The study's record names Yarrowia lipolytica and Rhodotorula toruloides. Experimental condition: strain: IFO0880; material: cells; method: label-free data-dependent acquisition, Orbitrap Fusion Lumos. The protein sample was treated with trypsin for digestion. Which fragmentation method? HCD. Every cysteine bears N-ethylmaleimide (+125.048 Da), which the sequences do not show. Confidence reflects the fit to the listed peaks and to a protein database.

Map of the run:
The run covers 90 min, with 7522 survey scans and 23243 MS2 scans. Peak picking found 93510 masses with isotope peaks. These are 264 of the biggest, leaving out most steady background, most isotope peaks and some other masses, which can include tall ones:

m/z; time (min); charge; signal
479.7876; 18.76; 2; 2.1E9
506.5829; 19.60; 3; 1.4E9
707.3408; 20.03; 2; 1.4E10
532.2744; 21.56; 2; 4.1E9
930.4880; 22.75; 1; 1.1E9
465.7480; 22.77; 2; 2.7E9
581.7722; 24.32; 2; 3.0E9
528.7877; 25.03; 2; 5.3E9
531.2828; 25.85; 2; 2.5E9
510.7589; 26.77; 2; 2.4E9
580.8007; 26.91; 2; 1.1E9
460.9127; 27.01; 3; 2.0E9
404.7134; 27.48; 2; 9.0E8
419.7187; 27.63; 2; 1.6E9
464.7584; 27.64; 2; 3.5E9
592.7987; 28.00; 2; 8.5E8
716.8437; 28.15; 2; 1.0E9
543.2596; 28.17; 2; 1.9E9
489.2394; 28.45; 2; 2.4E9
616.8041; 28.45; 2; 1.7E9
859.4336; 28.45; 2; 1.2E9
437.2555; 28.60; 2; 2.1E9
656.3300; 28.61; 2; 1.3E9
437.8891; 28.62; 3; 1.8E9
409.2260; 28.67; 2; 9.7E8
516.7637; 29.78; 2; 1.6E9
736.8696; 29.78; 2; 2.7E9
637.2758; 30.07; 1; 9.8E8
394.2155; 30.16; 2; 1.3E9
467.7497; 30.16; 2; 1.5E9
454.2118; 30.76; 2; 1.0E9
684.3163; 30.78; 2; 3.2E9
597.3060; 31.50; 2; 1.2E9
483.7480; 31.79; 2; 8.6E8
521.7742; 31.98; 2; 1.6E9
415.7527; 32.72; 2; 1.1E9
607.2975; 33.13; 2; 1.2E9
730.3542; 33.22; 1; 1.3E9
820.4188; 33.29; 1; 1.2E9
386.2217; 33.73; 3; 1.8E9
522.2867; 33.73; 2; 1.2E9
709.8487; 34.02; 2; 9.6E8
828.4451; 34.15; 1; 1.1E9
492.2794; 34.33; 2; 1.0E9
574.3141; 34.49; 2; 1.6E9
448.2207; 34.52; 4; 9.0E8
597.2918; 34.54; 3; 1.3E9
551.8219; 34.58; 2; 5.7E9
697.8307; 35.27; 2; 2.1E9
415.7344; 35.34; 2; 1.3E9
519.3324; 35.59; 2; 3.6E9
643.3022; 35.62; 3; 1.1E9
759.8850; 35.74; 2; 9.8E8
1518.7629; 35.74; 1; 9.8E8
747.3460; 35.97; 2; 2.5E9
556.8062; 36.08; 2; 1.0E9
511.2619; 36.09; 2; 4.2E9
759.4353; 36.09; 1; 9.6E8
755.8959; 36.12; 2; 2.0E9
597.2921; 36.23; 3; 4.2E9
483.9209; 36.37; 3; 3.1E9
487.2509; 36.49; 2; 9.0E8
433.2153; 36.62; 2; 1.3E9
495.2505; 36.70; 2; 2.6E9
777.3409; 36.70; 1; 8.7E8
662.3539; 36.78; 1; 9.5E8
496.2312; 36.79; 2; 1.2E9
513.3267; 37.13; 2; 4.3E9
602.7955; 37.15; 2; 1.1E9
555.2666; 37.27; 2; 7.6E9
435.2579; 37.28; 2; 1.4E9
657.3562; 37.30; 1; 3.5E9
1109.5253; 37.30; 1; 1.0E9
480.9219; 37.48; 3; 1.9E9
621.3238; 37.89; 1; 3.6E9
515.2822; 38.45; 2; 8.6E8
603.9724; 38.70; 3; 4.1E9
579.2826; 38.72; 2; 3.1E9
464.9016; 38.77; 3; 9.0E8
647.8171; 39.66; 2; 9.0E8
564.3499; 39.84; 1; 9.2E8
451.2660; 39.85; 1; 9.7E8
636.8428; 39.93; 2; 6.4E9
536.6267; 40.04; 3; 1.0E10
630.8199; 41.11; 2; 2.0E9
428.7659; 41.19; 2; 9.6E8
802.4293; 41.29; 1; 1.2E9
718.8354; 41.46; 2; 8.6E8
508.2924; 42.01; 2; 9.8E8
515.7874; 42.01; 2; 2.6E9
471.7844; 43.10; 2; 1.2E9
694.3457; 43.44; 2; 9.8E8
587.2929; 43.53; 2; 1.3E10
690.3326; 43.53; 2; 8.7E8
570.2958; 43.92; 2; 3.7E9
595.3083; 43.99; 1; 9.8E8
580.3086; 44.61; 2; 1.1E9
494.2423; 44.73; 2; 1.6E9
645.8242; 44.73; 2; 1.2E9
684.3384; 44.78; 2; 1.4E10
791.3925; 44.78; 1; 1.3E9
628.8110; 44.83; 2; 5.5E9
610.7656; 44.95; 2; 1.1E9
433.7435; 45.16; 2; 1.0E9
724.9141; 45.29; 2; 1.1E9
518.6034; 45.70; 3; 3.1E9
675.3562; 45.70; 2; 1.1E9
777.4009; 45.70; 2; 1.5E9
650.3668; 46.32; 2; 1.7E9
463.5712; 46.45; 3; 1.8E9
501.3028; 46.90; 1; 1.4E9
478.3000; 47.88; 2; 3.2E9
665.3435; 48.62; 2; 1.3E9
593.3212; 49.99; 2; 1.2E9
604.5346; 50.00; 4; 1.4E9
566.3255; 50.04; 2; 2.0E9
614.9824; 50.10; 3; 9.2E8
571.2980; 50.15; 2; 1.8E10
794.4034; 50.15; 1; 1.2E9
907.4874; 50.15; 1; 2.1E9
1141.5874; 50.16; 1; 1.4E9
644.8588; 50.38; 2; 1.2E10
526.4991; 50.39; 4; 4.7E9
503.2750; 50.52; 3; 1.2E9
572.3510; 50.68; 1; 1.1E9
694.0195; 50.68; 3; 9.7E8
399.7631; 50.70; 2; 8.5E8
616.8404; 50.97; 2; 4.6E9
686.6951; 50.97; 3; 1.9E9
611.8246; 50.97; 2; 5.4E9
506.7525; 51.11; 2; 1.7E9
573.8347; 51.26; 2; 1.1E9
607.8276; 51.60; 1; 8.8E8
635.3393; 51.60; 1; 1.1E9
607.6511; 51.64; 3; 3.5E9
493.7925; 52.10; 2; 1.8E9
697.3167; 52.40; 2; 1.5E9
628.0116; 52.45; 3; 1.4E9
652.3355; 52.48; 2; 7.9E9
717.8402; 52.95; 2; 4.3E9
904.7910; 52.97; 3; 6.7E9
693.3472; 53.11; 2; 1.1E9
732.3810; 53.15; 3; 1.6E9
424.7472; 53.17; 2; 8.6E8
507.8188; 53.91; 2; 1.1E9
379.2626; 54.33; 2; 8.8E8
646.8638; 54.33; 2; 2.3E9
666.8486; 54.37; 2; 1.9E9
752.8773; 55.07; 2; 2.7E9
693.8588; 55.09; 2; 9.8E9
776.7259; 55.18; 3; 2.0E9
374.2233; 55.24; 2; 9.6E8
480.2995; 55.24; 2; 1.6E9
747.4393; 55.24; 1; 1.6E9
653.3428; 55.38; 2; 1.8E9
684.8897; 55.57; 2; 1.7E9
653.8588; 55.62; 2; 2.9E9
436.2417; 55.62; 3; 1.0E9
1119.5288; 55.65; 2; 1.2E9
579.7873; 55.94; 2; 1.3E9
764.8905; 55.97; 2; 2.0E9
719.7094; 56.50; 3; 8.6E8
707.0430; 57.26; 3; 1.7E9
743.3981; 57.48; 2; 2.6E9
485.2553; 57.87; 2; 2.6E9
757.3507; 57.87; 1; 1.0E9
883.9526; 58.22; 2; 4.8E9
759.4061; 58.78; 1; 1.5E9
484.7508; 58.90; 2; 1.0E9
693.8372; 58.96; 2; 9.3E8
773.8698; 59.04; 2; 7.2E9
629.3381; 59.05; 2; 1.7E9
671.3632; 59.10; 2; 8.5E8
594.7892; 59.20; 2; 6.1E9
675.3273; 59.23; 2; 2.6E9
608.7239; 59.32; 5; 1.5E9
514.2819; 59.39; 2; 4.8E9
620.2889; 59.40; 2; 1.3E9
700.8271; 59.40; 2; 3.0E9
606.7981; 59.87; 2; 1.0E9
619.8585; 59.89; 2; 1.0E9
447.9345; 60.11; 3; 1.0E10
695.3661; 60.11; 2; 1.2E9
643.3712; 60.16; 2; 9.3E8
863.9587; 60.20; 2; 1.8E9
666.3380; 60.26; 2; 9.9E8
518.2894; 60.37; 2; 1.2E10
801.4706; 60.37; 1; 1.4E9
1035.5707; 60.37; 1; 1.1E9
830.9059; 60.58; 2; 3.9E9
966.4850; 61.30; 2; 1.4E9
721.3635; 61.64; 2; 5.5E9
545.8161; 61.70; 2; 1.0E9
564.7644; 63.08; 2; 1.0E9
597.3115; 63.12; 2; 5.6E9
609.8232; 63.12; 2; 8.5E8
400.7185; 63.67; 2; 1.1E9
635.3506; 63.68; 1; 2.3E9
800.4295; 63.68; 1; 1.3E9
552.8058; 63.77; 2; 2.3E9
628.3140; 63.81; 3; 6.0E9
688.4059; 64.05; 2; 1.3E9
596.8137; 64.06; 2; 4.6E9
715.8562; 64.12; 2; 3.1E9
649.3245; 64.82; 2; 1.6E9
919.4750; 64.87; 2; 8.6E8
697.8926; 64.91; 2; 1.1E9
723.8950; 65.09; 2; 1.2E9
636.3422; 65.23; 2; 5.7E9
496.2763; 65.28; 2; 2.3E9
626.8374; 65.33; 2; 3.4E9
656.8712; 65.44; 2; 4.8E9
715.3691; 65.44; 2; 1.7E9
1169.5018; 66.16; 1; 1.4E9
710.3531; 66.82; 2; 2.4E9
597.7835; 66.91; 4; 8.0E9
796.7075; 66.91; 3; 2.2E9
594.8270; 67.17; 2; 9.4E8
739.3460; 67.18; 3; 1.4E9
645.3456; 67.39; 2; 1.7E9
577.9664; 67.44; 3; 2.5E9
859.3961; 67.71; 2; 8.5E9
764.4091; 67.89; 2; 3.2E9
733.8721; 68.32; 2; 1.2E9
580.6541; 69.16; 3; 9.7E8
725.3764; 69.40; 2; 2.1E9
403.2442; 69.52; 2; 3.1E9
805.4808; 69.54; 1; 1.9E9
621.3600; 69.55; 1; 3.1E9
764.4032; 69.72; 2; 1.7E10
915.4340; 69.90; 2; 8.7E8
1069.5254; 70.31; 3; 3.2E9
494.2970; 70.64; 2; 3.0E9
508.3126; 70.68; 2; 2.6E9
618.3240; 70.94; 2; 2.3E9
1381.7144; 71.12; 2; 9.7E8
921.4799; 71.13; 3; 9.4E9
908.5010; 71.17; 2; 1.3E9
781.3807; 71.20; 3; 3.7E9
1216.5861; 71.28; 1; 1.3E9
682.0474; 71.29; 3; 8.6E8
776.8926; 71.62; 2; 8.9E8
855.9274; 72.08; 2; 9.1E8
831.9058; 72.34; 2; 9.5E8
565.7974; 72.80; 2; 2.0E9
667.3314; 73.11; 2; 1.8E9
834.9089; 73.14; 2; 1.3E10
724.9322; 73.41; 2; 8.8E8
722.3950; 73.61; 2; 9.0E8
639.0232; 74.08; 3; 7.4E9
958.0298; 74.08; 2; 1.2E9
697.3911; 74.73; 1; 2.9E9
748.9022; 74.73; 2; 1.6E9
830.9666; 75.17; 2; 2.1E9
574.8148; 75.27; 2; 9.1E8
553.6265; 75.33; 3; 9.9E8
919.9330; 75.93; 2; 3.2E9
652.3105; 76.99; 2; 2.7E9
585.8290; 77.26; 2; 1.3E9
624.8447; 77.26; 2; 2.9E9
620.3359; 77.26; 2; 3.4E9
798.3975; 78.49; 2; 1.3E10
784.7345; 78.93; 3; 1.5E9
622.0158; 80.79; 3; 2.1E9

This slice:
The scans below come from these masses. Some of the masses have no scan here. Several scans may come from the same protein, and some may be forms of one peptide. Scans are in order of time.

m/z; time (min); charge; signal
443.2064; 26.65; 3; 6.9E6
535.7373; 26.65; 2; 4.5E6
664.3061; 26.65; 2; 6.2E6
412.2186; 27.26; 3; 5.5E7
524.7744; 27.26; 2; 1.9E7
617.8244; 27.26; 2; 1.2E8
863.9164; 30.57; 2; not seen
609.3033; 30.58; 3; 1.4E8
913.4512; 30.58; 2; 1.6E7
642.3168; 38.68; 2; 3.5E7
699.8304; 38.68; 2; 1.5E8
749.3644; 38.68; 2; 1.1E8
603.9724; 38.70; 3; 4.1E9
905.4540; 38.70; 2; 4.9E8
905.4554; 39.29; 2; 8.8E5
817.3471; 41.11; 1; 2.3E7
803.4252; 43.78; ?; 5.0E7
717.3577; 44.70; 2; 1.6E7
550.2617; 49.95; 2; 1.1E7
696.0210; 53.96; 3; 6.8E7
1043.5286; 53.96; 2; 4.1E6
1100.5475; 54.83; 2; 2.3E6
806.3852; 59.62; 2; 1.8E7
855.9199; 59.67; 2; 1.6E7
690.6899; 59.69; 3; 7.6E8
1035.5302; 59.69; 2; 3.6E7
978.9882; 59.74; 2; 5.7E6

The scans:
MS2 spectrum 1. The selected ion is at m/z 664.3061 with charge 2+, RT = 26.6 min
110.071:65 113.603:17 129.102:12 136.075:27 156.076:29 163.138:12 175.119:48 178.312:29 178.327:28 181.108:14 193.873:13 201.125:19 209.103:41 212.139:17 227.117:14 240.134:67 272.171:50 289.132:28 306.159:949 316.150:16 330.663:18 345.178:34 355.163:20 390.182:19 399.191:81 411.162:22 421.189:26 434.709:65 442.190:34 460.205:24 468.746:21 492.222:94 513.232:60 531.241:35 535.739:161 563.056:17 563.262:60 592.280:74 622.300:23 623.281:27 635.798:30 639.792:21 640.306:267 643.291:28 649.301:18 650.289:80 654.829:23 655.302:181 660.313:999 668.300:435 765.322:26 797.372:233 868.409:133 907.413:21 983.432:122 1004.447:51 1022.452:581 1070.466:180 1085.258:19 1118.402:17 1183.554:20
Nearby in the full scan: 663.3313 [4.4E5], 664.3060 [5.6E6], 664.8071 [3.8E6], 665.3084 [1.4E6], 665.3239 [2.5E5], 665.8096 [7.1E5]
Assignments: {"immonium H": 110.07, "y1": 175.12, "int(AH-CO)": 181.11, "int(SL)": 201.13, "int(AH)": 209.10, "b3-H2O": 240.13, "y2-NH3": 289.13, "y2": 306.16, "int(LSD)": 316.15, "y6++": 330.66, "b4": 345.18, "int(PAAD)": 355.16, "y7-H2O++": 390.18, "y7++": 399.19, "int(SDAH)": 411.16, "y3": 421.19, "y8++": 434.71, "b5-H2O": 442.19, "b5": 460.21, "y4": 492.22, "b6-H2O": 513.23, "b6": 531.24, "y10++": 535.74, "y5": 563.26, "y11++": 592.28, "y12++": 635.80, "a7": 640.31, "y6-NH3": 643.29, "b7-H2O": 650.29, "precursor-H2O++": 655.30, "y6": 660.31, "b7": 668.30, "y7": 797.37, "y8": 868.41, "y9": 983.43, "b11-H2O": 1004.45, "b11": 1022.45, "y10": 1070.47, "y11": 1183.55}
Proposed peptide: GSLSDAHPAADMR [very high, 99%]

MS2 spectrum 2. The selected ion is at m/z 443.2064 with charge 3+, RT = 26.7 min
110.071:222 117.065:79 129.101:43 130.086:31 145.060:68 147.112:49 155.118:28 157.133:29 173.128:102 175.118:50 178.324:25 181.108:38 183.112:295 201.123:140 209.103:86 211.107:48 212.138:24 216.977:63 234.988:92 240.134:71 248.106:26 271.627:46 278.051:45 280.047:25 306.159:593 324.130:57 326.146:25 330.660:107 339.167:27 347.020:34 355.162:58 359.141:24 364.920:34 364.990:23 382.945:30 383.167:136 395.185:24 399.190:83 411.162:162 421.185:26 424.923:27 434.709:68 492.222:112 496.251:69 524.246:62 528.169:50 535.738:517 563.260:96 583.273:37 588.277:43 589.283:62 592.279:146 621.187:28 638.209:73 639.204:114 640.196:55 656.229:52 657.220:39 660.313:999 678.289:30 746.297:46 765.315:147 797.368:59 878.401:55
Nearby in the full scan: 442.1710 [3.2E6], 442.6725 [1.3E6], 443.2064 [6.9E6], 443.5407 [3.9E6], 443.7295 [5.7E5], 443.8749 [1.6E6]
Same neutral mass as scan 1, at another charge and at about the same time. The peaks in common include that scan's y5, y6, y6++, y7, y7++, y8++, y10++ and y11++.
Assignments: {"immonium H": 110.07, "a2": 117.07, "b2": 145.06, "int(SL-CO)": 173.13, "y1": 175.12, "int(AH-CO)": 181.11, "int(SL-H2O)": 183.11, "int(SL)": 201.12, "int(AH)": 209.10, "b3-H2O": 240.13, "y2": 306.16, "int(DAH)": 324.13, "y6++": 330.66, "int(PAAD)": 355.16, "y7++": 399.19, "int(SDAH)": 411.16, "y3": 421.19, "y8++": 434.71, "y4": 492.22, "y10++": 535.74, "y5": 563.26, "y11-H2O++": 583.27, "y11++": 592.28, "y6": 660.31, "y7": 797.37}
Proposed peptide: GSLSDAHPAADMR [very high, 99%]

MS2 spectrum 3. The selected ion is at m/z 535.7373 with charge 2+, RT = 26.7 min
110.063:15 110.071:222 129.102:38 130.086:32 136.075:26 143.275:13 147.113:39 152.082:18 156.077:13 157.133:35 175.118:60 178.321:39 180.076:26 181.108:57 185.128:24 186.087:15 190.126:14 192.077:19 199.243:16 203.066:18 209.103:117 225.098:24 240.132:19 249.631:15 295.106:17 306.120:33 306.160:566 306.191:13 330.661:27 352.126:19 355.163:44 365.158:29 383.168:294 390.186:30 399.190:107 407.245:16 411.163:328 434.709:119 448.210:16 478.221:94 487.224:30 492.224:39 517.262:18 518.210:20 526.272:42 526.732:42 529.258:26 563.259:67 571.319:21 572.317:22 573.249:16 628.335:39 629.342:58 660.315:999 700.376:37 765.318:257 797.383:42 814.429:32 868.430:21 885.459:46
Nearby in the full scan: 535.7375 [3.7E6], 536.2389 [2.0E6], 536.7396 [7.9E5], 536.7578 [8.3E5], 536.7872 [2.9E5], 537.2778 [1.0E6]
Compared with scan 2, the neutral mass is about 257.14 Da lighter. The two peak together, so the shorter may have broken off the longer in the ion source. Shared peaks include scan 2's y1, y2, y4, y5, y6, y6++, y7++ and y8++.
Assignments: {"immonium H": 110.07, "y1": 175.12, "int(AH-CO)": 181.11, "b2": 203.07, "int(AH)": 209.10, "int(PAA)": 240.13, "y2": 306.16, "y6++": 330.66, "int(PAAD)": 355.16, "a4": 383.17, "y7-H2O++": 390.19, "y7++": 399.19, "b4": 411.16, "y8++": 434.71, "y4": 492.22, "precursor-H2O++": 526.73, "y5": 563.26, "y6": 660.32, "b8": 765.32}
Proposed peptide: SDAHPAADMR [very high, 99%]

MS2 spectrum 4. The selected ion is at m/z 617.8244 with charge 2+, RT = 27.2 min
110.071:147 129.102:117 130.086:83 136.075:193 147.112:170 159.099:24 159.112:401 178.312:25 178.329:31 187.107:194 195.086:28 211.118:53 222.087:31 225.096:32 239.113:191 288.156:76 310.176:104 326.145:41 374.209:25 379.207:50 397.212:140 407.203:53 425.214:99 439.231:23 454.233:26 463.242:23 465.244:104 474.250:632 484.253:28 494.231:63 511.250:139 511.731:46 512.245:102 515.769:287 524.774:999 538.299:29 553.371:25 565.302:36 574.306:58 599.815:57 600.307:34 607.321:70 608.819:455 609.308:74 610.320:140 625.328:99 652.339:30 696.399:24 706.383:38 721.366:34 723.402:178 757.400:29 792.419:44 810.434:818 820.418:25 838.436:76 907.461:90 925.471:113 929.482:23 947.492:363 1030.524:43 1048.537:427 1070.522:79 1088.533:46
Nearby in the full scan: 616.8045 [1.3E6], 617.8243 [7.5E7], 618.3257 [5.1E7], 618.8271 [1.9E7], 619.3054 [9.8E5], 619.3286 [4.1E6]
Assignments: {"immonium H": 110.07, "y1-H2O": 129.10, "y1-NH3": 130.09, "immonium Y": 136.08, "y1": 147.11, "a2": 159.11, "b2": 187.11, "int(TH-CO)": 211.12, "int(HS)": 225.10, "int(TH)": 239.11, "b3": 288.16, "y2": 310.18, "int(THS)": 326.15, "b4-H2O": 407.20, "b4": 425.21, "int(THSL)": 439.23, "b9-H2O++": 454.23, "b9++": 463.24, "y8-H2O++": 465.24, "y8++": 474.25, "a5": 484.25, "b5-H2O": 494.23, "y4": 511.25, "b5": 512.25, "y9-H2O++": 515.77, "y9++": 524.77, "y10-H2O++": 565.30, "y10++": 574.31, "b6-H2O": 607.32, "precursor-H2O++": 608.82, "precursor-NH3++": 609.31, "y5": 610.32, "b6": 625.33, "b7-H2O": 706.38, "y6": 723.40, "y7-H2O": 792.42, "y7": 810.43, "b8": 838.44, "b9-H2O": 907.46, "b9": 925.47, "y8-H2O": 929.48, "y8": 947.49, "y9-H2O": 1030.52, "y9": 1048.54, "b10-H2O": 1070.52, "b10": 1088.53}
Proposed peptide: SVTHSLVNSYK [very high, 99%]

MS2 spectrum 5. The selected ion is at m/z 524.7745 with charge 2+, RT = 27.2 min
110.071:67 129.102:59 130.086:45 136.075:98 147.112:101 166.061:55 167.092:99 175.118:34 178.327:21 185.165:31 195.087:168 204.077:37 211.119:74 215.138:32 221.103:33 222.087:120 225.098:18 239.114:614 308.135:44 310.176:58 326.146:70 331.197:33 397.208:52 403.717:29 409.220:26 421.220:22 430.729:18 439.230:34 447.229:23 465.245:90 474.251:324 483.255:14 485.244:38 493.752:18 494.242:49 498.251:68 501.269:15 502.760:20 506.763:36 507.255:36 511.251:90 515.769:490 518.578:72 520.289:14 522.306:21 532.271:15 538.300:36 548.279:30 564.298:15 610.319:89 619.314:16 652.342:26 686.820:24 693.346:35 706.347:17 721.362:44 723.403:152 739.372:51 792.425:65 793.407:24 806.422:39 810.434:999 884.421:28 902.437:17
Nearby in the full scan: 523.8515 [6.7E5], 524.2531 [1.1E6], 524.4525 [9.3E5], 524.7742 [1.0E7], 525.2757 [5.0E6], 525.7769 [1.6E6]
Compared with scan 4, the neutral mass is about 186.10 Da lighter. The two peak together, so the shorter may have broken off the longer in the ion source. The peaks in common include scan 4's y1, y2, y4, y5, y6, y7 and y8++. Shifted by that mass: that scan's b4 to 239.11 (b2 here), b5 to 326.15 (b3 here), b6 to 439.23 (b4 here), b8 to 652.34 (b6 here), b9 to 739.37 (b7 here).
Assignments: {"immonium H": 110.07, "y1-H2O": 129.10, "y1-NH3": 130.09, "immonium Y": 136.08, "y1": 147.11, "a2": 211.12, "b2-H2O": 221.10, "int(HS)": 225.10, "b2": 239.11, "b3-H2O": 308.14, "y2": 310.18, "b3": 326.15, "y3": 397.21, "b4-H2O": 421.22, "b4": 439.23, "y8-H2O++": 465.25, "y8++": 474.25, "y4": 511.25, "precursor-H2O++": 515.77, "b5-H2O": 520.29, "b5": 538.30, "y5": 610.32, "b6": 652.34, "b7-H2O": 721.36, "y6": 723.40, "b7": 739.37, "y7-H2O": 792.43, "y7-NH3": 793.41, "y7": 810.43, "b8-H2O": 884.42, "b8": 902.44}
Proposed peptide: THSLVNSYK [very high, 99%]

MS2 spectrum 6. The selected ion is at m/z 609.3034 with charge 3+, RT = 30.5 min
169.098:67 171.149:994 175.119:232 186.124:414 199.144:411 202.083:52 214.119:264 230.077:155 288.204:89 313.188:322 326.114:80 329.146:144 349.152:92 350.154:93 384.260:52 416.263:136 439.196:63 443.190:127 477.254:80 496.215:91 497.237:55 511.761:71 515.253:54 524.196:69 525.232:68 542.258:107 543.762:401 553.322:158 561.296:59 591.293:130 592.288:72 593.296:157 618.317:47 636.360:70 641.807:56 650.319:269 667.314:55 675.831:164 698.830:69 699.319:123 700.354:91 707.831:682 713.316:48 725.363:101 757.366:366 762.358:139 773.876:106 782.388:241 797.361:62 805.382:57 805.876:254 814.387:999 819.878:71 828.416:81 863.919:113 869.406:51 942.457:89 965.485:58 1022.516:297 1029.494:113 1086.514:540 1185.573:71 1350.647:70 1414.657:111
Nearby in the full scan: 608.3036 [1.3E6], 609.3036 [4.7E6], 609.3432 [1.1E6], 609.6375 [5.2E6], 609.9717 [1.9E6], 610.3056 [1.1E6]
Assignments: {"a2": 171.15, "y1": 175.12, "int(VN-CO)": 186.12, "b2": 199.14, "int(SN)": 202.08, "int(VN)": 214.12, "int(DN)": 230.08, "y2": 288.20, "b3": 313.19, "int(NVD)": 329.15, "y3": 416.26, "int(NVDN)": 443.19, "y9-CH4SO++": 511.76, "y8++": 515.25, "y9++": 543.76, "y4": 553.32, "y10-CH4SO++": 561.30, "y10++": 593.30, "y11-CH4SO++": 618.32, "y5-CH4SO": 636.36, "y11-NH3++": 641.81, "y11++": 650.32, "y12-CH4SO++": 675.83, "y12-H2O++": 698.83, "y12-NH3++": 699.32, "y5": 700.35, "y12++": 707.83, "y13-CH4SO++": 725.36, "y13++": 757.37, "y14-CH4SO++": 782.39, "y14-H2O++": 805.38, "y14-NH3++": 805.88, "y14++": 814.39, "y6": 828.42, "y15++": 863.92, "y7": 942.46, "y9-CH4SO": 1022.52, "y8": 1029.49, "y9": 1086.51, "y10": 1185.57, "y12-CH4SO": 1350.65, "y12": 1414.66}
Proposed peptide: VVNVDNVGSNQM[Oxidation]HQIR [very high, 99%]

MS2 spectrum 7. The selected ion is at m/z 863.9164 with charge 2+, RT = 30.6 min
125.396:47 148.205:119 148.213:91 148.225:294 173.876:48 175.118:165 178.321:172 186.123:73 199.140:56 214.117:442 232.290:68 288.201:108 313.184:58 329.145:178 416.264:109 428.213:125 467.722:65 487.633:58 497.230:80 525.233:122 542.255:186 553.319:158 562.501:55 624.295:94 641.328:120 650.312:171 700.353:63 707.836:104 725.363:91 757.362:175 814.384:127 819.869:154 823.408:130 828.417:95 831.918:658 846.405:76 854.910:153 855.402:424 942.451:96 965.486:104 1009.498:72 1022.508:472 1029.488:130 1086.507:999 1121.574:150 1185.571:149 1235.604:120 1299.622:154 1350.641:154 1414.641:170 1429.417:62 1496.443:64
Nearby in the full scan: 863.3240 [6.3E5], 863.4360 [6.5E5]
Relative to scan 6, this peptide measures about 99.07 Da lighter. Shared peaks include scan 6's y8, y9, y10, y11++, y12, y12++, y13++ and y14++. Moved by the same mass: that scan's b3 to 214.12 (b2 here).
Assignments: {"y1": 175.12, "a2": 186.12, "b2": 214.12, "y2": 288.20, "b3": 313.18, "int(NVD)": 329.15, "y3": 416.26, "b4": 428.21, "b5-NH3": 525.23, "b5": 542.26, "y4": 553.32, "b6-NH3": 624.30, "b6": 641.33, "y11++": 650.31, "y5": 700.35, "y12++": 707.84, "y13-CH4SO++": 725.36, "y13++": 757.36, "y14++": 814.38, "y6": 828.42, "precursor-CH4SO++": 831.92, "precursor-H2O++": 854.91, "precursor-NH3++": 855.40, "y7": 942.45, "y8-CH4SO": 965.49, "y9-CH4SO": 1022.51, "y8": 1029.49, "y9": 1086.51, "y10-CH4SO": 1121.57, "y10": 1185.57, "y11": 1299.62, "y12-CH4SO": 1350.64, "y12": 1414.64}
Proposed peptide: VNVDNVGSNQM[Oxidation]HQIR [very high, 98%]

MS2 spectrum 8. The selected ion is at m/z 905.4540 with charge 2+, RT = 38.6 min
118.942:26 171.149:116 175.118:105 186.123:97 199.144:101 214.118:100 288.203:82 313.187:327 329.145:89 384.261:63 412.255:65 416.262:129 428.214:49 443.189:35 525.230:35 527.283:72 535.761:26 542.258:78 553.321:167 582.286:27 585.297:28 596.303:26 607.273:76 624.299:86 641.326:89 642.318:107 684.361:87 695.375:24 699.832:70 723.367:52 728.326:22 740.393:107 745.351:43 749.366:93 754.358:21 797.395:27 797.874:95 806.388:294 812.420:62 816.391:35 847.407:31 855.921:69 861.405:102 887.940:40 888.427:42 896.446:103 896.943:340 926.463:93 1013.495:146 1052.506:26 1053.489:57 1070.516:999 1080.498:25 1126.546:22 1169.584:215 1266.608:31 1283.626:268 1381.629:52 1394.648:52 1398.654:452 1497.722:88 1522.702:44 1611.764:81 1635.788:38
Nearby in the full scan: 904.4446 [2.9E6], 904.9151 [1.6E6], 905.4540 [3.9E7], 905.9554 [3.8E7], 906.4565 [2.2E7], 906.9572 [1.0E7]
Relative to scan 6, this peptide measures about 15.99 Da lighter. Recurring here: that scan's b2, b3, y1, y2, y3 and y4. Shifted by that mass: scan 6's y5 to 684.36, y6 to 812.42, y7 to 926.46, y8 to 1013.50, y9 to 1070.52.
Assignments: {"a2": 171.15, "y1": 175.12, "int(VN-CO)": 186.12, "b2": 199.14, "int(VN)": 214.12, "y2": 288.20, "b3": 313.19, "int(NVD)": 329.15, "a4": 384.26, "b4": 412.26, "y3": 416.26, "int(VNVD)": 428.21, "int(NVDN)": 443.19, "b5": 527.28, "y9++": 535.76, "y4": 553.32, "y10++": 585.30, "b6-NH3": 624.30, "b6": 641.33, "y11++": 642.32, "y5": 684.36, "y12++": 699.83, "b7-NH3": 723.37, "b7": 740.39, "y13++": 749.37, "y14-NH3++": 797.87, "y14++": 806.39, "y6": 812.42, "y15-NH3++": 847.41, "y15++": 855.92, "precursor-H2O++": 896.45, "precursor-NH3++": 896.94, "y7": 926.46, "y8": 1013.50, "y9-H2O": 1052.51, "y9-NH3": 1053.49, "y9": 1070.52, "b11": 1126.55, "y10": 1169.58, "y11-NH3": 1266.61, "y11": 1283.63, "y12-NH3": 1381.63, "b13": 1394.65, "y12": 1398.65, "y13": 1497.72, "b14": 1522.70, "y14": 1611.76, "b15": 1635.79}
Proposed peptide: VVNVDNVGSNQMHQIR [very high, 99%]

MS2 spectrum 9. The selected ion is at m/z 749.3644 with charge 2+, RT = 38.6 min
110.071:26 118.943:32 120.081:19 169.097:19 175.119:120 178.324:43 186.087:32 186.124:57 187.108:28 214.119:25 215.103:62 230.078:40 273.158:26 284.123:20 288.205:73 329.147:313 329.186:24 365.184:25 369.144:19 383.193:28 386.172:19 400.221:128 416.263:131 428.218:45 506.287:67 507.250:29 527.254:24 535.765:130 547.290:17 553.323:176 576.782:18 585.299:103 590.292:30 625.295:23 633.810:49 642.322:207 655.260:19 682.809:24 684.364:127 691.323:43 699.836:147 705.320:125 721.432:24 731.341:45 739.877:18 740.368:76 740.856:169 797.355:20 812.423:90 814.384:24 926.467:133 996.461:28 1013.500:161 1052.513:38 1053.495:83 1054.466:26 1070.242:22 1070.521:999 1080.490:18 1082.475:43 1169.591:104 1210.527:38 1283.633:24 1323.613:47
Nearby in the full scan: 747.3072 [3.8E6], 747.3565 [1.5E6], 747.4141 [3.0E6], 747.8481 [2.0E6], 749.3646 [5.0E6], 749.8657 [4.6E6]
Against scan 8, this peptide measures about 312.18 Da lighter. The two peak together, so the shorter may have broken off the longer in the ion source. The peaks in common include scan 8's y8, y9, y9++, y10, y10++, y11, y11++ and y12++. Moved by the same mass: that scan's b5 to 215.10 (b2 here), b6 to 329.15 (b3 here), b7 to 428.22 (b4 here), b13 to 1082.48 (b10 here), b14 to 1210.53 (b11 here).
Assignments: {"immonium H": 110.07, "y1": 175.12, "int(NV-CO)": 186.12, "a2": 187.11, "int(NV)": 214.12, "b2": 215.10, "int(DN)": 230.08, "y2": 288.21, "b3": 329.15, "int(DNVG)": 386.17, "a4": 400.22, "y3": 416.26, "b4": 428.22, "y8++": 507.25, "y9-NH3++": 527.25, "y9++": 535.77, "y4": 553.32, "y10-NH3++": 576.78, "y10++": 585.30, "y11-NH3++": 633.81, "y11++": 642.32, "y5": 684.36, "y12-NH3++": 691.32, "y12++": 699.84, "precursor-H2O++": 740.37, "precursor-NH3++": 740.86, "y6": 812.42, "y7": 926.47, "y8": 1013.50, "y9-H2O": 1052.51, "y9-NH3": 1053.50, "y9": 1070.52, "b10": 1082.48, "y10": 1169.59, "b11": 1210.53, "y11": 1283.63, "b12": 1323.61}
Proposed peptide: VDNVGSNQMHQIR [very high, 99%]

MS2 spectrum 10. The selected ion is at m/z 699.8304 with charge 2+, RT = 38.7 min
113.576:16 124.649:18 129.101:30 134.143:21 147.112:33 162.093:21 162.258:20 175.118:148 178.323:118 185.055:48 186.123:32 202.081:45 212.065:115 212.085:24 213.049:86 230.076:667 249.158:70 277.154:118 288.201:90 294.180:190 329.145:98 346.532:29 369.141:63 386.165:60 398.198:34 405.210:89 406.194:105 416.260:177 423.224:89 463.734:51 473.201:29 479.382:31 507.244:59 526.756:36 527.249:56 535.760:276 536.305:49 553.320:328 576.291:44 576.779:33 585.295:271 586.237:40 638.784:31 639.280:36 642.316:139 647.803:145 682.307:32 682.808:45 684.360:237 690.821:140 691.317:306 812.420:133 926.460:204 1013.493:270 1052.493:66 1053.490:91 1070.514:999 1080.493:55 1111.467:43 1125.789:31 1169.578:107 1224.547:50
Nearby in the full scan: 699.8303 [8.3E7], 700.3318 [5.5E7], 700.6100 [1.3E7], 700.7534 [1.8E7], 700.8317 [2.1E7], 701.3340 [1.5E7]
Against scan 9, the neutral mass is about 99.07 Da lighter. The two peak together, so the shorter may have broken off the longer in the ion source. Recurring here: that scan's y7, y8, y8++, y9, y9++, y10, y10++ and y11++. Shifted by that mass: that scan's b3 to 230.08 (b2 here), b4 to 329.15 (b3 here), b12 to 1224.55 (b11 here).
Assignments: {"y1": 175.12, "a2": 202.08, "b2-H2O": 212.07, "b2-NH3": 213.05, "b2": 230.08, "y2": 288.20, "b3": 329.15, "b4-NH3": 369.14, "b4": 386.17, "y6-NH3++": 398.20, "y3": 416.26, "y7++": 463.73, "b5": 473.20, "y8++": 507.24, "y9-H2O++": 526.76, "y9-NH3++": 527.25, "y9++": 535.76, "y4": 553.32, "y10-H2O++": 576.29, "y10-NH3++": 576.78, "y10++": 585.30, "y11++": 642.32, "y5": 684.36, "precursor-H2O++": 690.82, "precursor-NH3++": 691.32, "y6": 812.42, "y7": 926.46, "y8": 1013.49, "y9-H2O": 1052.49, "y9-NH3": 1053.49, "y9": 1070.51, "y10": 1169.58, "b11": 1224.55}
Proposed peptide: DNVGSNQMHQIR [very high, 99%]

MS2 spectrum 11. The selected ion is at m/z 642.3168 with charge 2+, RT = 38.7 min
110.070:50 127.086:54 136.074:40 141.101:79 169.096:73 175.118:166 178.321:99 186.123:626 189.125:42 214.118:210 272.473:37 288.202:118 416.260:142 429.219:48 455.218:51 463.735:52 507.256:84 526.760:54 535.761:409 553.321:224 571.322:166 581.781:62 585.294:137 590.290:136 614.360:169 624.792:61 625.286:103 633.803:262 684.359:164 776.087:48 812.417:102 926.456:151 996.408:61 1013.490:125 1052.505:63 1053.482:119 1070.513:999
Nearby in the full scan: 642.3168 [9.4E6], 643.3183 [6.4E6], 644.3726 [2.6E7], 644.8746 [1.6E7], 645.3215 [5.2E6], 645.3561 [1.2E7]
Relative to scan 10, the neutral mass is about 115.03 Da lighter. The two peak together, so the shorter may have broken off the longer in the ion source. Recurring here: scan 10's y5, y6, y7, y7++, y8, y9, y9++ and y10++. Shifted by that mass: scan 10's b3 to 214.12 (b2 here).
Assignments: {"immonium H": 110.07, "y1": 175.12, "a2": 186.12, "b2": 214.12, "y2": 288.20, "y3": 416.26, "y7-NH3++": 455.22, "y7++": 463.74, "y9++": 535.76, "y4": 553.32, "y10++": 585.29, "precursor-NH3++": 633.80, "y5": 684.36, "y6": 812.42, "y7": 926.46, "y8": 1013.49, "y9-H2O": 1052.51, "y9-NH3": 1053.48, "y9": 1070.51}
Proposed peptide: NVGSNQMHQIR [very high, 99%]

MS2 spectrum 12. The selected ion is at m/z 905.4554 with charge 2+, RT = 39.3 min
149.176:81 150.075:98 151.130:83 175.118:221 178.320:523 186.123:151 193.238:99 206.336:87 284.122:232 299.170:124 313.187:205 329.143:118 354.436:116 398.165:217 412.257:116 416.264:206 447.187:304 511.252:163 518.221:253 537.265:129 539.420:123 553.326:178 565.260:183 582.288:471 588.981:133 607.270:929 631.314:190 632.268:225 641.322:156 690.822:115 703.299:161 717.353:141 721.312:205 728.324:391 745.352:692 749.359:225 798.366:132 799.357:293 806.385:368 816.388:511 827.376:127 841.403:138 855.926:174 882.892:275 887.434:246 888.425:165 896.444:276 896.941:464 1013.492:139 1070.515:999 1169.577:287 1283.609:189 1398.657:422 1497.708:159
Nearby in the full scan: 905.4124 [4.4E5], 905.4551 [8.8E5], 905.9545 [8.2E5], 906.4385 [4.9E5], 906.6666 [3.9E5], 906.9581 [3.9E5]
The same precursor as scan 8. The peaks in common include that scan's y9, y10, y11, y12, y13, y13++, y14++ and y15++.
Assignments: {"y1": 175.12, "b3": 313.19, "int(NVD)": 329.14, "b4": 412.26, "y3": 416.26, "y4": 553.33, "b6": 641.32, "y12-H2O++": 690.82, "y13++": 749.36, "y14++": 806.39, "y15++": 855.93, "precursor-H2O++": 896.44, "precursor-NH3++": 896.94, "y8": 1013.49, "y9": 1070.52, "y10": 1169.58, "y11": 1283.61, "y12": 1398.66, "y13": 1497.71}
Proposed peptide: VVNVDNVGSNQMHQIR [very high, 99%]

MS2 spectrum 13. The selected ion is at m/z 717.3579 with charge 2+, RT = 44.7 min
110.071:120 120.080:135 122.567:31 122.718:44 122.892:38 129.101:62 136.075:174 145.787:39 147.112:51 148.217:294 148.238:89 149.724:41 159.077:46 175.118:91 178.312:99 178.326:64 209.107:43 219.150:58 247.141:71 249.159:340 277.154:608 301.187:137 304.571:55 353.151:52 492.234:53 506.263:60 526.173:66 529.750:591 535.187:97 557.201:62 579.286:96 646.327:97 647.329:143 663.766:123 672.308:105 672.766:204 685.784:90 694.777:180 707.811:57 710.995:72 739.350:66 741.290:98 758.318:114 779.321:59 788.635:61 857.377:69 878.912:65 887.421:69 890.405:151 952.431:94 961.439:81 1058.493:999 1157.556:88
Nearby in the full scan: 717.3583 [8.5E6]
Assignments: {"y1-H2O": 129.10, "immonium Y": 136.08, "y1": 147.11, "int(TG)": 159.08, "a2": 249.16, "b2": 277.15, "y3": 301.19, "y11++": 529.75, "y12++": 579.29, "y9": 890.41, "y10": 961.44, "y11": 1058.49, "y12": 1157.56}
Proposed peptide: IYVPAGNTGMEPGK [high, 90%]

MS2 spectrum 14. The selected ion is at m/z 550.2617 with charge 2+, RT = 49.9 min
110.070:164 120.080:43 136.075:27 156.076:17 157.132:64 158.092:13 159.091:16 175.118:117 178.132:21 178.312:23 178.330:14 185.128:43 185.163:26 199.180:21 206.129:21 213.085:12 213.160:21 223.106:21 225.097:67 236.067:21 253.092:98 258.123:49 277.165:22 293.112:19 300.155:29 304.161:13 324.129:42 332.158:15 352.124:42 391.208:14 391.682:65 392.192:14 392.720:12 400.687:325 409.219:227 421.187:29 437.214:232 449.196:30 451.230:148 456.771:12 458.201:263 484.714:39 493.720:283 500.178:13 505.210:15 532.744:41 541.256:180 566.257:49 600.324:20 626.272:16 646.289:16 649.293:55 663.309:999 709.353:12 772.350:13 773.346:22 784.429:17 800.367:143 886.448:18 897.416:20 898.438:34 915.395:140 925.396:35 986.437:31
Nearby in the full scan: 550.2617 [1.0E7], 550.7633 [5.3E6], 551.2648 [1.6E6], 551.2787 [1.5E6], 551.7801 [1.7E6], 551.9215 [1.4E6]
Assignments: {"immonium H": 110.07, "immonium F": 120.08, "a2": 157.13, "y1-NH3": 158.09, "y1": 175.12, "b2": 185.13, "int(PD)": 213.09, "int(DH-CO)": 225.10, "int(DH)": 253.09, "b3": 300.16, "y2": 304.16, "int(ADH)": 324.13, "y5++": 332.16, "y6-H2O++": 391.68, "y6++": 400.69, "a4": 409.22, "b4": 437.21, "y7-H2O++": 449.20, "y3": 451.23, "y7++": 458.20, "y8-H2O++": 484.71, "y8++": 493.72, "precursor-H2O++": 541.26, "y4": 566.26, "b6": 649.29, "y5": 663.31, "y6": 800.37, "y7": 915.40, "b8": 925.40, "y8": 986.44}
Proposed peptide: LADHPDFER [very high, 99%]

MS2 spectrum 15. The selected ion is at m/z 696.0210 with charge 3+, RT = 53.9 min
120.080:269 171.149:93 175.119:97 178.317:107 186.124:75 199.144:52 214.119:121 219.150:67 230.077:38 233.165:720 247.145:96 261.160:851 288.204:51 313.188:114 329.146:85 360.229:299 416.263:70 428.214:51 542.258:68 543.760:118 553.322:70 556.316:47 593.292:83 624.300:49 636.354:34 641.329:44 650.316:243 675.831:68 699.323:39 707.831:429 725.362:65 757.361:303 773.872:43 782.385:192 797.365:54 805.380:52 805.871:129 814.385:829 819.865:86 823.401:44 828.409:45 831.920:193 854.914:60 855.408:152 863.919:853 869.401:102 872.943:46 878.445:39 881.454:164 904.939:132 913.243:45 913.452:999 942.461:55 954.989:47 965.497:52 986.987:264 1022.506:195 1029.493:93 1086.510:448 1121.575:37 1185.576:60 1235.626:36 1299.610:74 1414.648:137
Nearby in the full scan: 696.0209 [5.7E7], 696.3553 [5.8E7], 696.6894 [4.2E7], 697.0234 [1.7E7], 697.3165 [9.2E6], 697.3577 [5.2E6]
Compared with scan 6, this peptide measures about 260.15 Da heavier. Shared peaks include scan 6's y10, y10++, y11++, y12, y12++, y13++, y14++ and y15++.
Assignments: {"immonium F": 120.08, "int(VV-CO)": 171.15, "y1": 175.12, "int(VN-CO)": 186.12, "int(VV)": 199.14, "int(VN)": 214.12, "int(FV-CO)": 219.15, "int(DN)": 230.08, "a2": 233.17, "int(FV)": 247.15, "b2": 261.16, "y2": 288.20, "int(VVN)": 313.19, "int(NVD)": 329.15, "b3": 360.23, "y3": 416.26, "int(VNVD)": 428.21, "y9++": 543.76, "y4": 553.32, "b5-NH3": 556.32, "y10++": 593.29, "y5-CH4SO": 636.35, "y11++": 650.32, "y12-CH4SO++": 675.83, "y12-NH3++": 699.32, "y12++": 707.83, "y13-CH4SO++": 725.36, "y13++": 757.36, "y14-CH4SO++": 782.39, "y14-H2O++": 805.38, "y14-NH3++": 805.87, "y14++": 814.39, "y6": 828.41, "y15-CH4SO++": 831.92, "y15-H2O++": 854.91, "y15-NH3++": 855.41, "y15++": 863.92, "y16-CH4SO++": 881.45, "y16-NH3++": 904.94, "y16++": 913.45, "y7": 942.46, "y17-CH4SO++": 954.99, "y8-CH4SO": 965.50, "y17++": 986.99, "y9-CH4SO": 1022.51, "y8": 1029.49, "y9": 1086.51, "y10-CH4SO": 1121.58, "y10": 1185.58, "y11-CH4SO": 1235.63, "y11": 1299.61, "y12": 1414.65}
Proposed peptide: IFVVNVDNVGSNQM[Oxidation]HQIR [very high, 99%]

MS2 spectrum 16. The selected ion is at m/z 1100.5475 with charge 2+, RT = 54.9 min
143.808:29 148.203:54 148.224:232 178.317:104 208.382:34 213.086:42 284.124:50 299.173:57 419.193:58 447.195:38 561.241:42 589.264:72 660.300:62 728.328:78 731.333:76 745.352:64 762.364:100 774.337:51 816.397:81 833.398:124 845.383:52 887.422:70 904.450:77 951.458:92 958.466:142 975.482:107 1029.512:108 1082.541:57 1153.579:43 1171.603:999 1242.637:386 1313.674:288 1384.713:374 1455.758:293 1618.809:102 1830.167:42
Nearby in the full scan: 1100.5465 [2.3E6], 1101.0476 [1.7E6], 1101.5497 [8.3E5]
Assignments: {"int(PD)": 213.09, "int(PDA)": 284.12, "b3": 299.17, "int(PDAYAA)": 589.26, "b7-NH3": 728.33, "b7": 745.35, "y8": 762.36, "b8": 816.40, "y9": 833.40, "b9": 887.42, "y10": 904.45, "y21++": 951.46, "b10": 958.47, "y11": 975.48, "b11": 1029.51, "y13-H2O": 1153.58, "y13": 1171.60, "y14": 1242.64, "y15": 1313.67, "y16": 1384.71, "y17": 1455.76, "y18": 1618.81}
Proposed peptide: LANPDAYAAAAPVAAAGGAAEETK [high, 90%]

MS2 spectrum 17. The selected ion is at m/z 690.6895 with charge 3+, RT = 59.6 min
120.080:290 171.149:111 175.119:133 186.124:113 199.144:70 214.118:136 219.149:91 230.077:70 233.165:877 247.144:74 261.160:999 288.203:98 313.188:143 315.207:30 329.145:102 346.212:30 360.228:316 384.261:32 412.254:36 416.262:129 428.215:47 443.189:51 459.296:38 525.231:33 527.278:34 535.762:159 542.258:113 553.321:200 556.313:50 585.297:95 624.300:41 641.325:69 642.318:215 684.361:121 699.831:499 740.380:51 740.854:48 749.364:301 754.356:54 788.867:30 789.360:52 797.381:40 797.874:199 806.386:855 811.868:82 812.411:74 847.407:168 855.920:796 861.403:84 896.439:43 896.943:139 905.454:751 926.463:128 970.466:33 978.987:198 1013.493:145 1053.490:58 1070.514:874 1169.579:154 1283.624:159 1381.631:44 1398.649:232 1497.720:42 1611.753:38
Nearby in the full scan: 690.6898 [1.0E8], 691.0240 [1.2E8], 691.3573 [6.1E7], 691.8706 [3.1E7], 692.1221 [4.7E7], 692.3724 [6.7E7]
Against scan 15, the neutral mass is about 15.99 Da lighter. Shared peaks include that scan's b2, b3, y1, y2, y3 and y4. Moved by the same mass, divided by the ion's charge: that scan's y6 to 812.41, y7 to 926.46, y8 to 1013.49, y9 to 1070.51, y9++ to 535.76.
Assignments: {"immonium F": 120.08, "int(VV-CO)": 171.15, "y1": 175.12, "int(VN-CO)": 186.12, "int(VV)": 199.14, "int(VN)": 214.12, "int(FV-CO)": 219.15, "int(DN)": 230.08, "a2": 233.17, "int(FV)": 247.14, "b2": 261.16, "y2": 288.20, "int(VVN)": 313.19, "int(NVD)": 329.15, "int(FVV)": 346.21, "b3": 360.23, "int(VVNV)": 412.25, "y3": 416.26, "int(VNVD)": 428.22, "int(NVDN)": 443.19, "b4": 459.30, "y9++": 535.76, "y4": 553.32, "b5-NH3": 556.31, "y10++": 585.30, "y11++": 642.32, "y5": 684.36, "y12++": 699.83, "y13-NH3++": 740.85, "y13++": 749.36, "y14-H2O++": 797.38, "y14-NH3++": 797.87, "y14++": 806.39, "y6": 812.41, "y15-NH3++": 847.41, "y15++": 855.92, "y16-NH3++": 896.94, "y16++": 905.45, "y7": 926.46, "y17-NH3++": 970.47, "y17++": 978.99, "y8": 1013.49, "y9-NH3": 1053.49, "y9": 1070.51, "y10": 1169.58, "y11": 1283.62, "y12-NH3": 1381.63, "y12": 1398.65, "y13": 1497.72, "y14": 1611.75}
Proposed peptide: IFVVNVDNVGSNQMHQIR [very high, 99%]

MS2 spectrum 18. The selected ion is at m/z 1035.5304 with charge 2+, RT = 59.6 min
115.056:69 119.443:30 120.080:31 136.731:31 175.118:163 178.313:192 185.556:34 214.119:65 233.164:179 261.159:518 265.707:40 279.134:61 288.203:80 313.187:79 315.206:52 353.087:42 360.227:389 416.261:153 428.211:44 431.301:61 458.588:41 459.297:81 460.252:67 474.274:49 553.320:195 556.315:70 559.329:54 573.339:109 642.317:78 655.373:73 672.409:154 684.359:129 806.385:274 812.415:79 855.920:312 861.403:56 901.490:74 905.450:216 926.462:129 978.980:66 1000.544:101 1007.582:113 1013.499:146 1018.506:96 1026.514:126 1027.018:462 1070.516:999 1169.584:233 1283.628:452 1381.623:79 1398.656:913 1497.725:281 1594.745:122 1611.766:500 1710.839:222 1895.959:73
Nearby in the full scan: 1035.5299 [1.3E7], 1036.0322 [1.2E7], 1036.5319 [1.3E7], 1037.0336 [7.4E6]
The same neutral mass as scan 17, in a different charge state and at about the same time. Shared peaks include that scan's y11++, y12, y13, y14, y14++, y15++, y16++ and y17++.
Assignments: {"immonium F": 120.08, "y1": 175.12, "int(VN)": 214.12, "a2": 233.16, "b2": 261.16, "y2": 288.20, "int(VVN)": 313.19, "b3": 360.23, "y3": 416.26, "int(VNVD)": 428.21, "a4": 431.30, "b4": 459.30, "int(FVVN)": 460.25, "y4": 553.32, "b5-NH3": 556.32, "b5": 573.34, "y11++": 642.32, "b6-NH3": 655.37, "b6": 672.41, "y5": 684.36, "y14++": 806.39, "y6": 812.42, "y15++": 855.92, "y16++": 905.45, "y7": 926.46, "y17++": 978.98, "b9": 1000.54, "y8": 1013.50, "precursor-H2O++": 1026.51, "precursor-NH3++": 1027.02, "y9": 1070.52, "y10": 1169.58, "y11": 1283.63, "y12-NH3": 1381.62, "y12": 1398.66, "y13": 1497.73, "y14-NH3": 1594.75, "y14": 1611.77, "y15": 1710.84, "b17": 1895.96}
Proposed peptide: IFVVNVDNVGSNQMHQIR [very high, 99%]

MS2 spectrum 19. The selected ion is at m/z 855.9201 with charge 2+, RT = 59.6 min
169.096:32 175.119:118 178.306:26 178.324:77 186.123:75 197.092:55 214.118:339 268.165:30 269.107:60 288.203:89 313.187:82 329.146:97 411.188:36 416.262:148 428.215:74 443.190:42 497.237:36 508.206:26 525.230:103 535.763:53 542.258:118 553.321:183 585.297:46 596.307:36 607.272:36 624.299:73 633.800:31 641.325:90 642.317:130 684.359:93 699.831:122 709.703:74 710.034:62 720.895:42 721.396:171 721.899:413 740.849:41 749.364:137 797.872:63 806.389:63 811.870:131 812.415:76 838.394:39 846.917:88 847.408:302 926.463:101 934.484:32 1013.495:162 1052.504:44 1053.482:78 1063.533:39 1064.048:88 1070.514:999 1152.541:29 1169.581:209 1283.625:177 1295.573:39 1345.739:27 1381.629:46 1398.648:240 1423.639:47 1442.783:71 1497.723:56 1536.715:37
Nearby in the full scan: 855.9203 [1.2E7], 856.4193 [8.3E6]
Relative to scan 7, the neutral mass is about 15.99 Da lighter. The peaks in common include scan 7's b3, b4, b5, b6, y1, y2, y3 and y4. Moved by the same mass: scan 7's y5 to 684.36, y6 to 812.42, y7 to 926.46, y8 to 1013.50, y9 to 1070.51.
Assignments: {"y1": 175.12, "a2": 186.12, "b2-NH3": 197.09, "b2": 214.12, "int(MH)": 269.11, "y2": 288.20, "b3": 313.19, "int(NVD)": 329.15, "b4-NH3": 411.19, "y3": 416.26, "b4": 428.22, "int(NVDN)": 443.19, "b5-NH3": 525.23, "y9++": 535.76, "b5": 542.26, "y4": 553.32, "y10++": 585.30, "b6-NH3": 624.30, "y11-NH3++": 633.80, "b6": 641.33, "y11++": 642.32, "y5": 684.36, "y12++": 699.83, "y13-NH3++": 740.85, "y13++": 749.36, "y14-NH3++": 797.87, "y14++": 806.39, "y6": 812.42, "precursor-H2O++": 846.92, "precursor-NH3++": 847.41, "y7": 926.46, "y8": 1013.50, "y9-H2O": 1052.50, "y9-NH3": 1053.48, "y9": 1070.51, "y10": 1169.58, "y11": 1283.63, "b12": 1295.57, "y12-NH3": 1381.63, "y12": 1398.65, "b13": 1423.64, "y13": 1497.72, "b14": 1536.72}
Proposed peptide: VNVDNVGSNQMHQIR [very high, 99%]

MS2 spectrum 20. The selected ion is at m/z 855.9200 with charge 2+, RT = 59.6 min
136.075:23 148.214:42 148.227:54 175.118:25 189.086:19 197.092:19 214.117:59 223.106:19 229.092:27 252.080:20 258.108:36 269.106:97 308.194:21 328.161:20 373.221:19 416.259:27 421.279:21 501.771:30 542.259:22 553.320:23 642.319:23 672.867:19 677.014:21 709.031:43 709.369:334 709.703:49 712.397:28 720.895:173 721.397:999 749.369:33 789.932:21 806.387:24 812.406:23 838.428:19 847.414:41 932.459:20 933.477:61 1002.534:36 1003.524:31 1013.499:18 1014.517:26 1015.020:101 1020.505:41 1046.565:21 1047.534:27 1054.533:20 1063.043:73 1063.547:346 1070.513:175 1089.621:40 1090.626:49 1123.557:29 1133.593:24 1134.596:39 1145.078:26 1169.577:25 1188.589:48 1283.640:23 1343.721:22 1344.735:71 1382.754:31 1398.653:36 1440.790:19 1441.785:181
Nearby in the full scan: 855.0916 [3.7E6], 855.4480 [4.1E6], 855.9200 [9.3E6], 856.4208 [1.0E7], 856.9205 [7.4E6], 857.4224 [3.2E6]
Same precursor as scan 19 and at about the same time. The peaks in common include scan 19's y8, y9, y10, y11, y11++, y12, y13++ and y14++.
Assignments: {"y1": 175.12, "b2-NH3": 197.09, "b2": 214.12, "y3": 416.26, "b5": 542.26, "y4": 553.32, "y11++": 642.32, "y13++": 749.37, "y14++": 806.39, "y6": 812.41, "precursor-NH3++": 847.41, "y8": 1013.50, "y9": 1070.51, "y10": 1169.58, "y11": 1283.64, "y12": 1398.65}
Proposed peptide: VNVDNVGSNQMHQIR [high, 90%]

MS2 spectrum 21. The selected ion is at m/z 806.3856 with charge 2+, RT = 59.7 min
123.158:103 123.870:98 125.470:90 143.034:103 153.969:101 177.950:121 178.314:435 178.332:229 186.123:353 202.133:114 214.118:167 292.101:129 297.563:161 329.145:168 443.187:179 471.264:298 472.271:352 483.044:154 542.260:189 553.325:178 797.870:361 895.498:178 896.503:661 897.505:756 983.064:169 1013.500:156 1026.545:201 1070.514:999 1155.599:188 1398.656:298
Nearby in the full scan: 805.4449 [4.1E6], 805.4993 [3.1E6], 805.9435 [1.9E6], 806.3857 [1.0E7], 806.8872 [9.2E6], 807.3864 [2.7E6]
Against scan 20, the neutral mass is about 99.07 Da lighter. Shared peaks include that scan's y4, y8, y9 and y12. Shifted by that mass: that scan's b5 to 443.19 (b4 here).
Assignments: {"a2": 186.12, "b2": 214.12, "b3": 329.15, "b4": 443.19, "b5": 542.26, "y4": 553.33, "precursor-NH3++": 797.87, "y8": 1013.50, "y9": 1070.51, "y12": 1398.66}
Proposed peptide: NVDNVGSNQMHQIR [high, 90%]

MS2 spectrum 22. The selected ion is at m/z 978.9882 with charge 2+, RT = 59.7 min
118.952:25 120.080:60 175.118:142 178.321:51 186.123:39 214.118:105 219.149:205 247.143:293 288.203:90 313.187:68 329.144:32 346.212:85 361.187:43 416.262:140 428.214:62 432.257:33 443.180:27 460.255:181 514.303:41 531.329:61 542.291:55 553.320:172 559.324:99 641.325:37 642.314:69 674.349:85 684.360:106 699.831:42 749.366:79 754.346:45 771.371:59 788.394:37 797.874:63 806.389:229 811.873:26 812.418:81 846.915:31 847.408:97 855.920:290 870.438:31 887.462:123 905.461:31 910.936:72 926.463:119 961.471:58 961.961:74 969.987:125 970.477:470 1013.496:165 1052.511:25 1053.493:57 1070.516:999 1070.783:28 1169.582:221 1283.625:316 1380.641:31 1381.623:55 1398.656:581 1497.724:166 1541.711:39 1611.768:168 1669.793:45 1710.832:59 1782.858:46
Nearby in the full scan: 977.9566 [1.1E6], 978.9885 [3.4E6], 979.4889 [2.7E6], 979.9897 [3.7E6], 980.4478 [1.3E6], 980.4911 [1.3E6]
Compared with scan 18, the neutral mass is about 113.08 Da lighter. Recurring here: scan 18's y11++, y12, y13, y14, y14++, y15, y15++ and y16++. Shifted by that mass: that scan's b3 to 247.14 (b2 here), b4 to 346.21 (b3 here), b5 to 460.26 (b4 here), b6 to 559.32 (b5 here), b9 to 887.46 (b8 here).
Assignments: {"immonium F": 120.08, "y1": 175.12, "int(VN-CO)": 186.12, "int(VN)": 214.12, "a2": 219.15, "b2": 247.14, "y2": 288.20, "int(VVN)": 313.19, "int(NVD)": 329.14, "b3": 346.21, "y3": 416.26, "int(VNVD)": 428.21, "a4": 432.26, "b4": 460.26, "a5": 531.33, "y4": 553.32, "b5": 559.32, "y11++": 642.31, "b6": 674.35, "y5": 684.36, "y12++": 699.83, "y13++": 749.37, "b7": 788.39, "y14-NH3++": 797.87, "y14++": 806.39, "y6": 812.42, "y15-H2O++": 846.92, "y15-NH3++": 847.41, "y15++": 855.92, "b8-NH3": 870.44, "b8": 887.46, "y16++": 905.46, "y7": 926.46, "precursor-H2O++": 969.99, "precursor-NH3++": 970.48, "y8": 1013.50, "y9-H2O": 1052.51, "y9-NH3": 1053.49, "y9": 1070.52, "y10": 1169.58, "y11": 1283.63, "y12-H2O": 1380.64, "y12-NH3": 1381.62, "y12": 1398.66, "y13": 1497.72, "b14": 1541.71, "y14": 1611.77, "y15": 1710.83, "b16": 1782.86}
Proposed peptide: FVVNVDNVGSNQMHQIR [very high, 99%]

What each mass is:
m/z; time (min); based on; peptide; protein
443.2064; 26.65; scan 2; GSLSDAHPAADMR; BY PROTMAP: gi|342319280|gb|EGU11229.1| Serine/arginine repetitive matrix protein 2 [Rhodotorula glutinis ATCC 204091] (A0A0K3C5K5)
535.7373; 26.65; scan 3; SDAHPAADMR; BY PROTMAP: gi|342319280|gb|EGU11229.1| Serine/arginine repetitive matrix protein 2 [Rhodotorula glutinis ATCC 204091] (A0A0K3C5K5)
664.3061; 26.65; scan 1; GSLSDAHPAADMR; BY PROTMAP: gi|342319280|gb|EGU11229.1| Serine/arginine repetitive matrix protein 2 [Rhodotorula glutinis ATCC 204091] (A0A0K3C5K5)
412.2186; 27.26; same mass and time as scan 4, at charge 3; SVTHSLVNSYK; Large ribosomal subunit protein uL10 (A0A0K3C9A2)
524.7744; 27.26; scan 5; THSLVNSYK; Large ribosomal subunit protein uL10 (A0A0K3C9A2)
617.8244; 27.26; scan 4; SVTHSLVNSYK; Large ribosomal subunit protein uL10 (A0A0K3C9A2)
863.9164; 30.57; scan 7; VNVDNVGSNQM[Oxidation]HQIR; Large ribosomal subunit protein uL10 (A0A0K3C9A2)
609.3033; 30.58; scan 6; VVNVDNVGSNQM[Oxidation]HQIR; Large ribosomal subunit protein uL10 (A0A0K3C9A2)
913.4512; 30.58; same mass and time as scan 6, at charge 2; VVNVDNVGSNQM[Oxidation]HQIR; Large ribosomal subunit protein uL10 (A0A0K3C9A2)
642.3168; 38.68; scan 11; NVGSNQMHQIR; Large ribosomal subunit protein uL10 (A0A0K3C9A2)
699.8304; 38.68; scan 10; DNVGSNQMHQIR; Large ribosomal subunit protein uL10 (A0A0K3C9A2)
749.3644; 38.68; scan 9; VDNVGSNQMHQIR; Large ribosomal subunit protein uL10 (A0A0K3C9A2)
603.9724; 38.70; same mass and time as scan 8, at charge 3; VVNVDNVGSNQMHQIR; Large ribosomal subunit protein uL10 (A0A0K3C9A2)
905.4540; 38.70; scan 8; VVNVDNVGSNQMHQIR; Large ribosomal subunit protein uL10 (A0A0K3C9A2)
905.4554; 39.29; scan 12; VVNVDNVGSNQMHQIR; Large ribosomal subunit protein uL10 (A0A0K3C9A2)
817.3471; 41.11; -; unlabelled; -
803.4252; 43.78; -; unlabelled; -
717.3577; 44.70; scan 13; IYVPAGNTGMEPGK; Large ribosomal subunit protein uL10 (A0A0K3C9A2)
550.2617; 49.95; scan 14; LADHPDFER; Large ribosomal subunit protein uL10 (A0A0K3C9A2)
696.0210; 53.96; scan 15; IFVVNVDNVGSNQM[Oxidation]HQIR; Large ribosomal subunit protein uL10 (A0A0K3C9A2)
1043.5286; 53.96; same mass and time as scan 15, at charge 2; IFVVNVDNVGSNQM[Oxidation]HQIR; Large ribosomal subunit protein uL10 (A0A0K3C9A2)
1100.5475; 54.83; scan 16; LANPDAYAAAAPVAAAGGAAEETK; Large ribosomal subunit protein uL10 (A0A0K3C9A2)
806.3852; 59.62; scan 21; NVDNVGSNQMHQIR; Large ribosomal subunit protein uL10 (A0A0K3C9A2)
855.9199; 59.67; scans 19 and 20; VNVDNVGSNQMHQIR; Large ribosomal subunit protein uL10 (A0A0K3C9A2)
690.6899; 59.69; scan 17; IFVVNVDNVGSNQMHQIR; Large ribosomal subunit protein uL10 (A0A0K3C9A2)
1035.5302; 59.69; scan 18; IFVVNVDNVGSNQMHQIR; Large ribosomal subunit protein uL10 (A0A0K3C9A2)
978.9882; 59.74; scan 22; FVVNVDNVGSNQMHQIR; Large ribosomal subunit protein uL10 (A0A0K3C9A2)

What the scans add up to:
- Scans 1, 2 and 3: 2 peptides of BY PROTMAP: gi|342319280|gb|EGU11229.1| Serine/arginine repetitive matrix protein 2 [Rhodotorula glutinis ATCC 204091] (FGENESH: predicted gene_1.830, A0A0K3C5K5). These scans cover residues 162-174 of its 350 residues.
- Scans 4, 5, 6, 7, 8, 9, 10, 11, 12, 13, 14, 15, 16, 17, 18, 19, 20, 21 and 22: 13 peptides of Large ribosomal subunit protein uL10 (FGENESH: predicted gene_2.252, A0A0K3C9A2). These scans cover residues 25-42, 67-75, 119-132, 234-244 and 267-290 of its 347 residues.